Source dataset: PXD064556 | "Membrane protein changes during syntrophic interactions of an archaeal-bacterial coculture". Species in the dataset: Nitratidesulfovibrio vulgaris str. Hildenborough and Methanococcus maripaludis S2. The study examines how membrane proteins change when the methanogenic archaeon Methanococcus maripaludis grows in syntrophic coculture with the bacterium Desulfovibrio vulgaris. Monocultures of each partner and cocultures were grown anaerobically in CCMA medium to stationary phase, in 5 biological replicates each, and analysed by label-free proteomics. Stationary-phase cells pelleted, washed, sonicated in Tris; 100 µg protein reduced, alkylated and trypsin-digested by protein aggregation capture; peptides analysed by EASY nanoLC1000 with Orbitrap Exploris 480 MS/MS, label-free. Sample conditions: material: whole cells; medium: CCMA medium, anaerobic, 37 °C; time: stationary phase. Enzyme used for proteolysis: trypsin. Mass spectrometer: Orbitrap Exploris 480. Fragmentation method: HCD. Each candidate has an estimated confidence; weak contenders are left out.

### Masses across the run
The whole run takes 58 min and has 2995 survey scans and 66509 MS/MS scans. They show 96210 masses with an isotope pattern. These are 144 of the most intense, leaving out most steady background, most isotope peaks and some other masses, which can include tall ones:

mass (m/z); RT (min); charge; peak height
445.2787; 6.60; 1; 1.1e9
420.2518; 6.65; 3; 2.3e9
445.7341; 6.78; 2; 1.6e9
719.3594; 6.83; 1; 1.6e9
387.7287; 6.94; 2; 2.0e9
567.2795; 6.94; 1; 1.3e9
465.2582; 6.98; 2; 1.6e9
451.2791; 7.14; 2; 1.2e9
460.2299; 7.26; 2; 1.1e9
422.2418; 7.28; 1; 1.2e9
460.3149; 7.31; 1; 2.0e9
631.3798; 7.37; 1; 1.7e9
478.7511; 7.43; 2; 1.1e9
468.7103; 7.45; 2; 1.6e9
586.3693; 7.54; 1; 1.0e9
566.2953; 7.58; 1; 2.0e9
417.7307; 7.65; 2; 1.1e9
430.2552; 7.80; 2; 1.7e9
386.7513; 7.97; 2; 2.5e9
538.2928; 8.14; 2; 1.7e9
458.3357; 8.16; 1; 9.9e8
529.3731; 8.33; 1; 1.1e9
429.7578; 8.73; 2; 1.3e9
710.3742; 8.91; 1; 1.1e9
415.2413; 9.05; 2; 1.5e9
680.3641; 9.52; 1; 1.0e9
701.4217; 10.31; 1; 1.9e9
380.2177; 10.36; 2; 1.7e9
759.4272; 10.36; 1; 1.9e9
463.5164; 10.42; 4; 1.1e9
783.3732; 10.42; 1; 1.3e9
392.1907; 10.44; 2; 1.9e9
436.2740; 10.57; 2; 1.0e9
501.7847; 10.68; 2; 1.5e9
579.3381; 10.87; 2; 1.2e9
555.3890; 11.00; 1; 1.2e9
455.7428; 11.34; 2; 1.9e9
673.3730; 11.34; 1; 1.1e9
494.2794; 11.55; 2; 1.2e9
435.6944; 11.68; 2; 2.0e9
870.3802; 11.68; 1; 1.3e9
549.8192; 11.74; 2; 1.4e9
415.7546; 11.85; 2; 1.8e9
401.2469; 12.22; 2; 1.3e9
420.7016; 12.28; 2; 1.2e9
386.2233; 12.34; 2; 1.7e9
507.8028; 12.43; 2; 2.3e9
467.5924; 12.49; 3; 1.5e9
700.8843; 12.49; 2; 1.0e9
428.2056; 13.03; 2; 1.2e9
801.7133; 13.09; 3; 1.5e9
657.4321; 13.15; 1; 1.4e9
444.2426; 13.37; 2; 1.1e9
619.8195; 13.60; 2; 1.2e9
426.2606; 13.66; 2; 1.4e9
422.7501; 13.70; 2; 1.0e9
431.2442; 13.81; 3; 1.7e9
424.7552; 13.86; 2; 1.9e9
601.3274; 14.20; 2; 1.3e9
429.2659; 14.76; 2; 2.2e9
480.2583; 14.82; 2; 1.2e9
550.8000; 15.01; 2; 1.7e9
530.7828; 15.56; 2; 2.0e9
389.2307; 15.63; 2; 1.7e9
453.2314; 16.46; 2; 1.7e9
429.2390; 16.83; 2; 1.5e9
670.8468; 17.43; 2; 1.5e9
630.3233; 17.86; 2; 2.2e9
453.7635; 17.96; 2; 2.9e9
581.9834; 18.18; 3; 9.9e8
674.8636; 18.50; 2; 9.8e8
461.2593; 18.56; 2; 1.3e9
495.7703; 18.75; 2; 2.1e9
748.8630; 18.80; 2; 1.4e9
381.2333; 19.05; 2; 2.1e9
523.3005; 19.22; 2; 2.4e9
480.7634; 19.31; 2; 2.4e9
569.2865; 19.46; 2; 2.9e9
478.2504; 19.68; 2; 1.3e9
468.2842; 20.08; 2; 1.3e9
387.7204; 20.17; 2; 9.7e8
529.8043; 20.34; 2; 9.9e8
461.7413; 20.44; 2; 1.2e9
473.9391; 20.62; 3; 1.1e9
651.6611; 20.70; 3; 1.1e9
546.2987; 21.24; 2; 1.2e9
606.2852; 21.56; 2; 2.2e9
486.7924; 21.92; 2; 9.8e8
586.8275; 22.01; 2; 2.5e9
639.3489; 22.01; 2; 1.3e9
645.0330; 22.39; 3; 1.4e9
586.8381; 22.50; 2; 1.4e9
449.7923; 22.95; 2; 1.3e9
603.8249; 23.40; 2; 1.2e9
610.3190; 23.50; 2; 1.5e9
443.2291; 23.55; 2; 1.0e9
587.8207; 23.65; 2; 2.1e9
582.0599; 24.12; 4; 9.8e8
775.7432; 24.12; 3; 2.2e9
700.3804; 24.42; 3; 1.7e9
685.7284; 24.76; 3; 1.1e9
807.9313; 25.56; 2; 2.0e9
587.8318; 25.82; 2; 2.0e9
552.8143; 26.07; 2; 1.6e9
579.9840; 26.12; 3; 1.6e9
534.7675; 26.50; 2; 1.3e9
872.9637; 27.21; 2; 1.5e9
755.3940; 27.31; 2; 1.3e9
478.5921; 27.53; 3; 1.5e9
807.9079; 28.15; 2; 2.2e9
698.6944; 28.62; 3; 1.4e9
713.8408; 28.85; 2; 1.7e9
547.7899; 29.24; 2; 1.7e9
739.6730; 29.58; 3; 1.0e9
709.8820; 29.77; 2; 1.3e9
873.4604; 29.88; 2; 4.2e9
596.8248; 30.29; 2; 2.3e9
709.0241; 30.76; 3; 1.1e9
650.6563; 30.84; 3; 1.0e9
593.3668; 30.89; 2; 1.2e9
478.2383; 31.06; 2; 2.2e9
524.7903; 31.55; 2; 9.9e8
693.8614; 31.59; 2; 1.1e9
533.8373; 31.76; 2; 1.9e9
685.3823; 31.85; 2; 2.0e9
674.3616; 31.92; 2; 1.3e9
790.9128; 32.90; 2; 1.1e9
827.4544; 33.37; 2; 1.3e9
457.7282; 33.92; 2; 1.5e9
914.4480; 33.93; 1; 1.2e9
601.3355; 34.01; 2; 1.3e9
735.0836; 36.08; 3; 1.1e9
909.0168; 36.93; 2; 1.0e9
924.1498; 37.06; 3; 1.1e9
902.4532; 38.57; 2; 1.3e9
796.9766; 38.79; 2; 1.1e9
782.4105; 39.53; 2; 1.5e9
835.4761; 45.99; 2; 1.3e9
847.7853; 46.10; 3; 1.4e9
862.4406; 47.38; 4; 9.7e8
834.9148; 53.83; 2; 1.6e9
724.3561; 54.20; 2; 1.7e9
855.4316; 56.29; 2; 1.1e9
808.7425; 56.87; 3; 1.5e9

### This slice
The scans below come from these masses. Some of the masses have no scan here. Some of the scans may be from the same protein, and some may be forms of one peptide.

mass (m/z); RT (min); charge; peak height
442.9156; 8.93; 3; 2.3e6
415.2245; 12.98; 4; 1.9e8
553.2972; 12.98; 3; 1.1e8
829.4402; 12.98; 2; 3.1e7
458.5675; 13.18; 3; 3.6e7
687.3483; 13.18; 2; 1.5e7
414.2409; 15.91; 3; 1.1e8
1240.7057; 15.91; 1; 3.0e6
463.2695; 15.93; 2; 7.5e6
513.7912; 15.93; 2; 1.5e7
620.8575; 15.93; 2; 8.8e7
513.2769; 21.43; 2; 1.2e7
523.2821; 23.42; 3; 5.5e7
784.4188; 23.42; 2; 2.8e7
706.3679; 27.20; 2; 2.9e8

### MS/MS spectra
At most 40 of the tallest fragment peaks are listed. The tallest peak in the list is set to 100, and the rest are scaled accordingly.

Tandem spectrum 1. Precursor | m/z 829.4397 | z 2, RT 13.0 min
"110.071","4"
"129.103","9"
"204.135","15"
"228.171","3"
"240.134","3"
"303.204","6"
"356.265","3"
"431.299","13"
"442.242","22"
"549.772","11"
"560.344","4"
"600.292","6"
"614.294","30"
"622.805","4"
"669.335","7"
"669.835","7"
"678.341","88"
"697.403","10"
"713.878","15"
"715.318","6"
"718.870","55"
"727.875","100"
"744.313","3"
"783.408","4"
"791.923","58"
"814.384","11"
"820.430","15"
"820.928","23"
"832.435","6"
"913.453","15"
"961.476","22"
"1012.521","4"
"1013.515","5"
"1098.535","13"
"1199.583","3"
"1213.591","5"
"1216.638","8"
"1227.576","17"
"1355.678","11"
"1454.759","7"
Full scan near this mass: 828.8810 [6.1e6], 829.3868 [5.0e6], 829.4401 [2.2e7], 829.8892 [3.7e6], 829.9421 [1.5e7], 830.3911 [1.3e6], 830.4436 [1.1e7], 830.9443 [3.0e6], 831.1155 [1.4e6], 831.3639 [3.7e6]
Peaks accounted for: 727.88 -> b12^2 | 678.34 -> b11^2 | 791.92 -> b13^2 | 718.87 -> b12-H2O^2 | 614.29 -> b10^2 | 820.93 -> prec-NH3^2 | 961.48 -> b8 | 442.24 -> b4 | 1227.58 -> b10 | 820.43 -> prec-H2O^2 | 204.14 -> y2 | 1098.54 -> b9 | 431.30 -> y4 | 549.77 -> b9^2 | 1355.68 -> b11 | 697.40 -> y6 | 1216.64 -> y10 | 669.84 -> b11-H2O^2+i | 669.34 -> b11-H2O^2 | 832.44 -> b7 | 303.20 -> y3 | 560.34 -> y5 | 110.07 -> imm(H) | 783.41 -> b13-NH3^2 | 228.17 -> int. KV | 1199.58 -> a10 | 356.27 -> int. KVK
Putative peptide: RLGDNYLEHEKVKG
Match probability: 99%

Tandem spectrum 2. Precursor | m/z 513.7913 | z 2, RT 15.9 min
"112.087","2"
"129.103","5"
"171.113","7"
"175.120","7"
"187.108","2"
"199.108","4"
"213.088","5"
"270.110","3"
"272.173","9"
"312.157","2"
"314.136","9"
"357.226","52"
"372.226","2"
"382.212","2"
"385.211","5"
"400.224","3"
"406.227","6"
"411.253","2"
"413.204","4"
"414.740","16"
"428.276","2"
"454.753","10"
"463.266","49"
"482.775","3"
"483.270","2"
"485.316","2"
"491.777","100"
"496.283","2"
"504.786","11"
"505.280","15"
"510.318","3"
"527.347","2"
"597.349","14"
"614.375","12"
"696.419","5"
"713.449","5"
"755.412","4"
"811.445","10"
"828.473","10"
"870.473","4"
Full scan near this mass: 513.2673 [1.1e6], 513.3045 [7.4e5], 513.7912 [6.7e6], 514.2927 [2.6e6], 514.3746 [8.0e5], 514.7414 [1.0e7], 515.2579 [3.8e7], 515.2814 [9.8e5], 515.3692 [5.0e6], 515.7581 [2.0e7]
Peaks accounted for: 357.23 -> y6^2 | 463.27 -> y8^2 | 414.74 -> y7^2 | 505.28 -> prec-NH3^2 | 597.35 -> y5-NH3 | 614.38 -> y5 | 504.79 -> prec-H2O^2 | 454.75 -> y8-NH3^2 | 828.47 -> y7 | 811.45 -> y7-NH3 | 314.14 -> b3 | 272.17 -> y2 | 171.11 -> a2 | 175.12 -> y1 | 406.23 -> y7-NH3^2 | 213.09 -> int. PD | 713.45 -> y6 | 696.42 -> y6-NH3 | 385.21 -> a4 | 199.11 -> b2 | 755.41 -> b7 | 413.20 -> b4 | 510.32 -> y4-NH3 | 112.09 -> imm(R-NH3) | 527.35 -> y4 | 312.16 -> int. PDV | 428.28 -> y3 | 187.11 -> int. VS
Putative peptide: TPDVSVRPR
Match probability: 99%

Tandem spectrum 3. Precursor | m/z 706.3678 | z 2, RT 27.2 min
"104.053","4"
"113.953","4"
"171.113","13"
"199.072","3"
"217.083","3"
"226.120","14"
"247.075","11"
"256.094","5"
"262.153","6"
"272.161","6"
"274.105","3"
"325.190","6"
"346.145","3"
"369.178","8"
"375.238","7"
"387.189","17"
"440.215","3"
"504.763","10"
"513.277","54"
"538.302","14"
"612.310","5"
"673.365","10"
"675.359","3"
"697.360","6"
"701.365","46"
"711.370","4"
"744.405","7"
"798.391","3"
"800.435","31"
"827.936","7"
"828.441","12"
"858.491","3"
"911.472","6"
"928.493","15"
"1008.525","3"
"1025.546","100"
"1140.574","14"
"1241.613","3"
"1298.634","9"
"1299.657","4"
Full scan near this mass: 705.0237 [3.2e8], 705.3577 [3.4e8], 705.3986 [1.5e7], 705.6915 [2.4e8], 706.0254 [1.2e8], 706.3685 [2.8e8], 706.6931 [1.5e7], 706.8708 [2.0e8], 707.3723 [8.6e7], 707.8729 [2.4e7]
Peaks accounted for: 1025.55 -> y8 | 513.28 -> y8^2 | 701.37 -> y5 | 800.44 -> y6 | 387.19 -> b4 | 928.49 -> y7 | 538.30 -> y4 | 226.12 -> int. PQ | 1140.57 -> y9 | 171.11 -> b2 | 504.76 -> y8-NH3^2 | 1298.63 -> y11 | 369.18 -> b4-H2O | 375.24 -> y3 | 325.19 -> int. PQV | 911.47 -> y7-NH3 | 272.16 -> b3 | 697.36 -> prec-H2O^2 | 262.15 -> y2 | 256.09 -> int. GTD-H2O | 711.37 -> b7 | 1008.53 -> y8-NH3 | 440.22 -> int. DPQV | 199.07 -> int. TD-H2O | 217.08 -> int. TD | 1241.61 -> y10 | 274.11 -> int. GTD
Putative peptide: LGTDPQVYYLSR
Match probability: 99%

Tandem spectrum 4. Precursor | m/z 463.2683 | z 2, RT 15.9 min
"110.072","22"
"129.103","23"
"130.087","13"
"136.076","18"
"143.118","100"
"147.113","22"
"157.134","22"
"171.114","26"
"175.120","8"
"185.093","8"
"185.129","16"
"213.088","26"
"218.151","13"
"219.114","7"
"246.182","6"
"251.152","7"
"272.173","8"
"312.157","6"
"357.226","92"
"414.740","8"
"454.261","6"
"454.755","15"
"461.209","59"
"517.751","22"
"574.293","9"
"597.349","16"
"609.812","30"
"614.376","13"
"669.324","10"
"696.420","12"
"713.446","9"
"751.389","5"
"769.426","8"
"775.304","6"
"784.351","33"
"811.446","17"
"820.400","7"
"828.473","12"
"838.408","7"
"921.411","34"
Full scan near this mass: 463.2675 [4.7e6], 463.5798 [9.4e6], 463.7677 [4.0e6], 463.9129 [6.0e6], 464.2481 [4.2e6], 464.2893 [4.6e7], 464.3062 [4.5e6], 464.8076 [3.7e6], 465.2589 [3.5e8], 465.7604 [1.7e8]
Against scan 2, this peptide measures about 101.05 Da lighter. The two peak together, so the shorter may have broken off the longer in the ion source. Recurring here: scan 2's y1, y2, y5, y6, y6^2, y7 and y7^2. Shifted by that mass: scan 2's b3 to 213.09 (b2 here), b4 to 312.16 (b3 here).
Peaks accounted for: 357.23 -> y6^2 | 213.09 -> b2 | 811.45 -> y7-NH3 | 597.35 -> y5-NH3 | 454.76 -> prec-NH3^2 | 614.38 -> y5 | 696.42 -> y6-NH3 | 828.47 -> y7 | 713.45 -> y6 | 272.17 -> y2 | 185.09 -> a2 | 175.12 -> y1 | 414.74 -> y7^2 | 454.26 -> prec-H2O^2 | 312.16 -> b3
Putative peptide: PDVSVRPR
Match probability: 99%

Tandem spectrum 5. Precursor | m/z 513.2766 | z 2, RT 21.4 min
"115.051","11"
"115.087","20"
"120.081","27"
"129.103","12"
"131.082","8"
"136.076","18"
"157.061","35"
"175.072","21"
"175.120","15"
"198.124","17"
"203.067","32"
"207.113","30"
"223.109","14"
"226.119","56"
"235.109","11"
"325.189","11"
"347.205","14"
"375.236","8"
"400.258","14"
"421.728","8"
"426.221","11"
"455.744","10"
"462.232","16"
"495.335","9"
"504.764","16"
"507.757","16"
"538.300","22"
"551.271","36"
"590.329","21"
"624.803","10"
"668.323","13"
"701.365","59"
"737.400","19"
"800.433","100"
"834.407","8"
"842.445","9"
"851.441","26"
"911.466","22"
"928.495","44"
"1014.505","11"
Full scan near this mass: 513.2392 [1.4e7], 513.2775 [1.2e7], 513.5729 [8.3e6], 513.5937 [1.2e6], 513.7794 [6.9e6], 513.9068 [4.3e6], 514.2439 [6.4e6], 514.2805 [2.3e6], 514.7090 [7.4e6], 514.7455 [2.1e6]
Relative to scan 3, the neutral mass is about 386.18 Da lighter. Shared peaks include that scan's y3, y4, y5, y6 and y7. Moved by the same mass: that scan's b7 to 325.19 (b3 here).
Peaks accounted for: 800.43 -> y6 | 701.37 -> y5 | 226.12 -> b2 | 928.50 -> y7 | 851.44 -> b7 | 911.47 -> y7-NH3 | 538.30 -> y4 | 136.08 -> imm(Y) | 198.12 -> a2 | 504.76 -> prec-NH3^2 | 175.12 -> y1 | 325.19 -> b3 | 455.74 -> y7-H2O^2 | 834.41 -> b7-NH3 | 375.24 -> y3
Putative peptide: PQVYYLSR
Match probability: 99%

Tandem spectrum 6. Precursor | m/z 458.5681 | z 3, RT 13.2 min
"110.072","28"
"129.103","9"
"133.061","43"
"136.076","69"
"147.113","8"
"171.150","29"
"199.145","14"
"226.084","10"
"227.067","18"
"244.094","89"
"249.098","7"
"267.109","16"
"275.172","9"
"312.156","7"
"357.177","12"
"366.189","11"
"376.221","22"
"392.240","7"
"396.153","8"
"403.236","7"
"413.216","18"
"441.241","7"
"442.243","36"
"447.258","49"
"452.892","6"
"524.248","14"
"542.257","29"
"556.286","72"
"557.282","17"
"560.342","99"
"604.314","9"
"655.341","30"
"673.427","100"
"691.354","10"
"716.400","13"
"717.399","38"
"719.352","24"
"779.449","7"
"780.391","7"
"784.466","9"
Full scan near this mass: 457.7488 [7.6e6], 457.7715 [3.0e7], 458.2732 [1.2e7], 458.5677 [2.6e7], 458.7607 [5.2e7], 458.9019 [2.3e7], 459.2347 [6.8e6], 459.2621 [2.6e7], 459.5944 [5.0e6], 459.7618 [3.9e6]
Compared with scan 1, this peptide measures about 284.18 Da lighter. Recurring here: that scan's b4. Moved by the same mass: that scan's y4 to 147.11 (y1 here), y6 to 413.22 (y3 here).
Peaks accounted for: 556.29 -> b5 | 136.08 -> imm(Y) | 442.24 -> b4 | 655.34 -> y5 | 542.26 -> y4 | 110.07 -> imm(H) | 719.35 -> b6 | 413.22 -> y3 | 524.25 -> y8^2 | 691.35 -> a6 | 129.10 -> y1-H2O | 396.15 -> int. EHE | 147.11 -> y1 | 452.89 -> prec-NH3^3
Putative peptide: RLGDNYLEHEK
Match probability: 99%

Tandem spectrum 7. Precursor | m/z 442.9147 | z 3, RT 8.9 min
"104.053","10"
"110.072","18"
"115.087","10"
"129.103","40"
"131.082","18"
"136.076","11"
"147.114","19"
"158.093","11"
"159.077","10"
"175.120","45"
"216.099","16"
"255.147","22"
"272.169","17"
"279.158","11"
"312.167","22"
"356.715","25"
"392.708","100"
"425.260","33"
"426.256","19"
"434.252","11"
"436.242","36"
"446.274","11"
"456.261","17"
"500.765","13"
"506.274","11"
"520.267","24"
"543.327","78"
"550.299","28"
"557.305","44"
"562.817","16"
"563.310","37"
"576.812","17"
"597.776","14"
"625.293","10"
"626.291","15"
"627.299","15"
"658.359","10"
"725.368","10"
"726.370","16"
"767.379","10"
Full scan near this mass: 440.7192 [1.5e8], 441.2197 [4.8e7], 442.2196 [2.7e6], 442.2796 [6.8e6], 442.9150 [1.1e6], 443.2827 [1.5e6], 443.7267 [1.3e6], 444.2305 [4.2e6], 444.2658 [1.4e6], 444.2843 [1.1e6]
Peaks accounted for: 392.71 -> b7^2 | 543.33 -> y5 | 175.12 -> y1 | 436.24 -> y8^2 | 550.30 -> y10^2 | 520.27 -> b10^2 | 131.08 -> int. SA-CO | 272.17 -> y5^2 | 576.81 -> b11^2 | 456.26 -> b4 | 500.77 -> y9^2 | 446.27 -> y4 | 158.09 -> y1-NH3 | 767.38 -> b7-NH3 | 159.08 -> int. SA | 658.36 -> y6
Putative peptide: ARVEGRDPSALR
Match probability: 98%

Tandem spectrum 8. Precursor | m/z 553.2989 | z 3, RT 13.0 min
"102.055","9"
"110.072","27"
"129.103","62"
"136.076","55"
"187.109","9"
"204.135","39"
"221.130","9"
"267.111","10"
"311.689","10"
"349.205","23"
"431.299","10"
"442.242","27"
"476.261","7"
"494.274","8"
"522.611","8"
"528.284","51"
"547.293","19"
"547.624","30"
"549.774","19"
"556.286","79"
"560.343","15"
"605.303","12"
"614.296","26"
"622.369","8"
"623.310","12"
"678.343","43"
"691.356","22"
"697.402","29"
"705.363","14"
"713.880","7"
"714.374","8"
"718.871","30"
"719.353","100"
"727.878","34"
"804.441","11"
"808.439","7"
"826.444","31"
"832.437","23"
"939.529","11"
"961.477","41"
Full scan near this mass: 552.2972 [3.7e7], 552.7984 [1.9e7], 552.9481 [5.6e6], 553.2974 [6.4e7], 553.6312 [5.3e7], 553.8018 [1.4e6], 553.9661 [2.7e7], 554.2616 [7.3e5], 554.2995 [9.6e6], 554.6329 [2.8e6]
The same neutral mass as scan 1, in a different charge state and at about the same time. The peaks in common include scan 1's b9^2, b10^2, b11^2, b12^2, y2, y4, y5 and y6.
Peaks accounted for: 719.35 -> b6 | 556.29 -> b5 | 136.08 -> imm(Y) | 678.34 -> b11^2 | 961.48 -> b8 | 204.14 -> y2 | 727.88 -> b12^2 | 826.44 -> y7 | 718.87 -> b12-H2O^2 | 547.62 -> prec-NH3^3 | 697.40 -> y6 | 110.07 -> imm(H) | 442.24 -> b4 | 614.30 -> b10^2 | 349.21 -> y6^2 | 832.44 -> b7 | 691.36 -> a6 | 547.29 -> prec-H2O^3 | 549.77 -> b9^2 | 560.34 -> y5 | 939.53 -> y8 | 804.44 -> a7 | 431.30 -> y4 | 267.11 -> int. EH | 102.06 -> imm(E) | 187.11 -> y2-NH3 | 494.27 -> int. HEKV | 808.44 -> y7-H2O
Putative peptide: RLGDNYLEHEKVKG
Match probability: 99%

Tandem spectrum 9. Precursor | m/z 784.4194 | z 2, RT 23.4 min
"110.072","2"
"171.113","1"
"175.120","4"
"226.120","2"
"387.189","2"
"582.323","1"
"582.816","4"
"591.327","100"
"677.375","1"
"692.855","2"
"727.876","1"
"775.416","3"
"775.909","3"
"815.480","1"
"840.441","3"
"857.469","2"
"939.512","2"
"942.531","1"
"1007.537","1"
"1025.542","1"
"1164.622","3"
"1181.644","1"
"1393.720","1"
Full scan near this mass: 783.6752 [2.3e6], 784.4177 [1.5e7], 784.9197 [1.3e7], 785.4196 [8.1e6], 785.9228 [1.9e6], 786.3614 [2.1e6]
Compared with scan 3, the neutral mass is about 156.10 Da heavier. The peaks in common include that scan's b2 and b4. Shifted by that mass, divided by the ion's charge: that scan's y5 to 857.47 (y6 here), y8 to 1181.64 (y9 here), y8^2 to 591.33 (y9^2 here).
Peaks accounted for: 591.33 -> y9^2 | 582.82 -> y9-NH3^2 | 175.12 -> y1 | 775.91 -> prec-NH3^2 | 775.42 -> prec-H2O^2 | 840.44 -> y6-NH3 | 1164.62 -> y9-NH3 | 226.12 -> int. PQ | 939.51 -> y7-NH3 | 857.47 -> y6 | 387.19 -> b4 | 582.32 -> y9-H2O^2 | 677.38 -> y5-NH3 | 1181.64 -> y9 | 171.11 -> b2 | 1393.72 -> b12 | 727.88 -> y12^2
Putative peptide: LGTDPQVYYLSRR
Match probability: 90%

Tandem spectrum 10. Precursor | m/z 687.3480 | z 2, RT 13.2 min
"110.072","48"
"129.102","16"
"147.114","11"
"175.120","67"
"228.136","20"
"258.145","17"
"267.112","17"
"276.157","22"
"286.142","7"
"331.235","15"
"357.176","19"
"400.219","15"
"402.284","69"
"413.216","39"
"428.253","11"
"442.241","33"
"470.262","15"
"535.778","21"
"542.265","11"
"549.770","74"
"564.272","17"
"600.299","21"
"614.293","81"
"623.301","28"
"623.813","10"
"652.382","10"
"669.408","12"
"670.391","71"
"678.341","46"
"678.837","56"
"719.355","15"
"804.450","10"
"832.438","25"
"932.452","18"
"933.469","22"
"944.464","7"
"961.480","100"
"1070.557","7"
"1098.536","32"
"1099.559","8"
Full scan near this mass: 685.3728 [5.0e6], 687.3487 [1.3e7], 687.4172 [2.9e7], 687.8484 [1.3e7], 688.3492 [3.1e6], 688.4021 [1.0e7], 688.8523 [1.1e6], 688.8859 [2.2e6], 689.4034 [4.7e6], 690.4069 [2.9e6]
Same neutral mass as scan 6, at another charge and at about the same time. The peaks in common include that scan's b4, b6, y1, y3 and y4.
Peaks accounted for: 961.48 -> b8 | 614.29 -> b10^2 | 549.77 -> b9^2 | 678.84 -> prec-NH3^2 | 110.07 -> imm(H) | 678.34 -> prec-H2O^2 | 413.22 -> y3 | 442.24 -> b4 | 1098.54 -> b9 | 832.44 -> b7 | 276.16 -> y2 | 600.30 -> y10-H2O^2 | 932.45 -> y7 | 258.15 -> y2-H2O | 267.11 -> int. EH | 129.10 -> y1-H2O | 719.36 -> b6 | 542.27 -> y4 | 147.11 -> y1 | 944.46 -> b8-NH3 | 286.14 -> int. LGD
Putative peptide: RLGDNYLEHEK
Match probability: 99%

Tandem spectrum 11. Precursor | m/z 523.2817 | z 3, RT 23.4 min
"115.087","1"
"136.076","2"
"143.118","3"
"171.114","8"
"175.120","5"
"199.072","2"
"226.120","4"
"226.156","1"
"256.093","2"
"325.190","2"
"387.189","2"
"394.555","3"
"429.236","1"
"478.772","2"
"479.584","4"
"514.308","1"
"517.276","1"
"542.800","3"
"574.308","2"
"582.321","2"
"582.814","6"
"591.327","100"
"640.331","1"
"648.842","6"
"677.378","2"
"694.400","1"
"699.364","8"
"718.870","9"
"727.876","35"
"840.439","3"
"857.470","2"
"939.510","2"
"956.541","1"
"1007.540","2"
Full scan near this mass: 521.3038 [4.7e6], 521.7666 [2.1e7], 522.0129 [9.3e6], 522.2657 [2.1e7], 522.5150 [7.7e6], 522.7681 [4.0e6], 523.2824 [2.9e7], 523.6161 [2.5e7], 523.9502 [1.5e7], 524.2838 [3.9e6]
The same neutral mass as scan 9, in a different charge state and at about the same time. The peaks in common include that scan's b2, b4, y1, y6, y9^2 and y12^2.
Peaks accounted for: 591.33 -> y9^2 | 727.88 -> y12^2 | 718.87 -> y12-H2O^2 | 699.36 -> y11^2 | 171.11 -> b2 | 648.84 -> y10^2 | 582.81 -> y9-NH3^2 | 175.12 -> y1 | 226.12 -> int. PQ | 840.44 -> y6-NH3 | 143.12 -> a2 | 542.80 -> y8^2 | 857.47 -> y6 | 136.08 -> imm(Y) | 939.51 -> y7-NH3 | 478.77 -> y7^2 | 325.19 -> int. PQV | 582.32 -> y9-H2O^2 | 677.38 -> y5-NH3 | 387.19 -> b4 | 640.33 -> y10-NH3^2 | 517.28 -> prec-H2O^3 | 956.54 -> y7 | 514.31 -> y4-NH3 | 694.40 -> y5 | 429.24 -> y6^2
Putative peptide: LGTDPQVYYLSRR
Match probability: 99%

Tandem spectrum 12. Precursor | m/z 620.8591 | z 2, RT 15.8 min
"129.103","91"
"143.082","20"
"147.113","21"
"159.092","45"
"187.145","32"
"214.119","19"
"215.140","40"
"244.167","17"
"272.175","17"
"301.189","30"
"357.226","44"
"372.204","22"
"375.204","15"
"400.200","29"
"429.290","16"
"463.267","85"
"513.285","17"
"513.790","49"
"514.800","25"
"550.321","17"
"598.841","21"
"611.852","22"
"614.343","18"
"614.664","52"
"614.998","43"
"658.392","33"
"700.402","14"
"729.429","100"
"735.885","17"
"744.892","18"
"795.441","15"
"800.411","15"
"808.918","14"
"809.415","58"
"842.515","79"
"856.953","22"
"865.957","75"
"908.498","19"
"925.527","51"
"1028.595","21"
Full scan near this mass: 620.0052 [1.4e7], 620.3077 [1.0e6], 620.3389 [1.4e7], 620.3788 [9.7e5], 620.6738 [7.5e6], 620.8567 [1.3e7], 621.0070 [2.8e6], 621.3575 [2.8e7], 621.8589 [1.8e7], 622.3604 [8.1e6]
Compared with scan 2, this peptide measures about 214.14 Da heavier. The two peak together, so the shorter may have broken off the longer in the ion source. Shared peaks include scan 2's y2, y6^2 and y8^2.
Peaks accounted for: 463.27 -> y8^2 | 925.53 -> y8 | 513.79 -> y9^2 | 357.23 -> y6^2 | 215.14 -> b2 | 187.15 -> a2 | 611.85 -> prec-H2O^2 | 908.50 -> y8-NH3 | 272.18 -> y2
Putative peptide: TLTPDVSVRPR
Match probability: 90%
Probably co-isolated: AAAWLATQKPGK (2+, m/z 621.36): 143.08 -> b2 | 147.11 -> y1 | 214.12 -> b3 | 301.19 -> y3 | 400.20 -> b4 | 513.29 -> b5 | 658.39 -> y6 | 729.43 -> y7 | 842.52 -> y8 | 1028.60 -> y9

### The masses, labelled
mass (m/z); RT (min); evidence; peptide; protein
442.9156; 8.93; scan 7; ARVEGRDPSALR; qrcC
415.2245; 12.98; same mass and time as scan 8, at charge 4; RLGDNYLEHEKVKG; qrcC
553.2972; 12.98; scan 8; RLGDNYLEHEKVKG; qrcC
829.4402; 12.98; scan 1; RLGDNYLEHEKVKG; qrcC
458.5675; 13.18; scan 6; RLGDNYLEHEK; qrcC
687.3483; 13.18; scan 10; RLGDNYLEHEK; qrcC
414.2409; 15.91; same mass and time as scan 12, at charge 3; TLTPDVSVRPR; qrcC
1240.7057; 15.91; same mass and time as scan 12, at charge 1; TLTPDVSVRPR; qrcC
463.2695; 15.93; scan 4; PDVSVRPR; qrcC
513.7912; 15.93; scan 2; TPDVSVRPR; qrcC
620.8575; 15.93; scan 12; TLTPDVSVRPR; qrcC
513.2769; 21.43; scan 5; PQVYYLSR; qrcC
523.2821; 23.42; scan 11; LGTDPQVYYLSRR; qrcC
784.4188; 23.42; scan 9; LGTDPQVYYLSRR; qrcC
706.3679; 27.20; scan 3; LGTDPQVYYLSR; qrcC

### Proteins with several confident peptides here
- Scans 1, 2, 3, 4, 5, 6, 7, 8, 9, 10, 11 and 12: 9 peptides of Menaquinone reductase, iron-sulfur cluster-binding subunit (qrcC, Q72E85, Nitratidesulfovibrio vulgaris). These scans cover residues 139-149, 169-180, 225-237 and 242-255 of its 255 residues.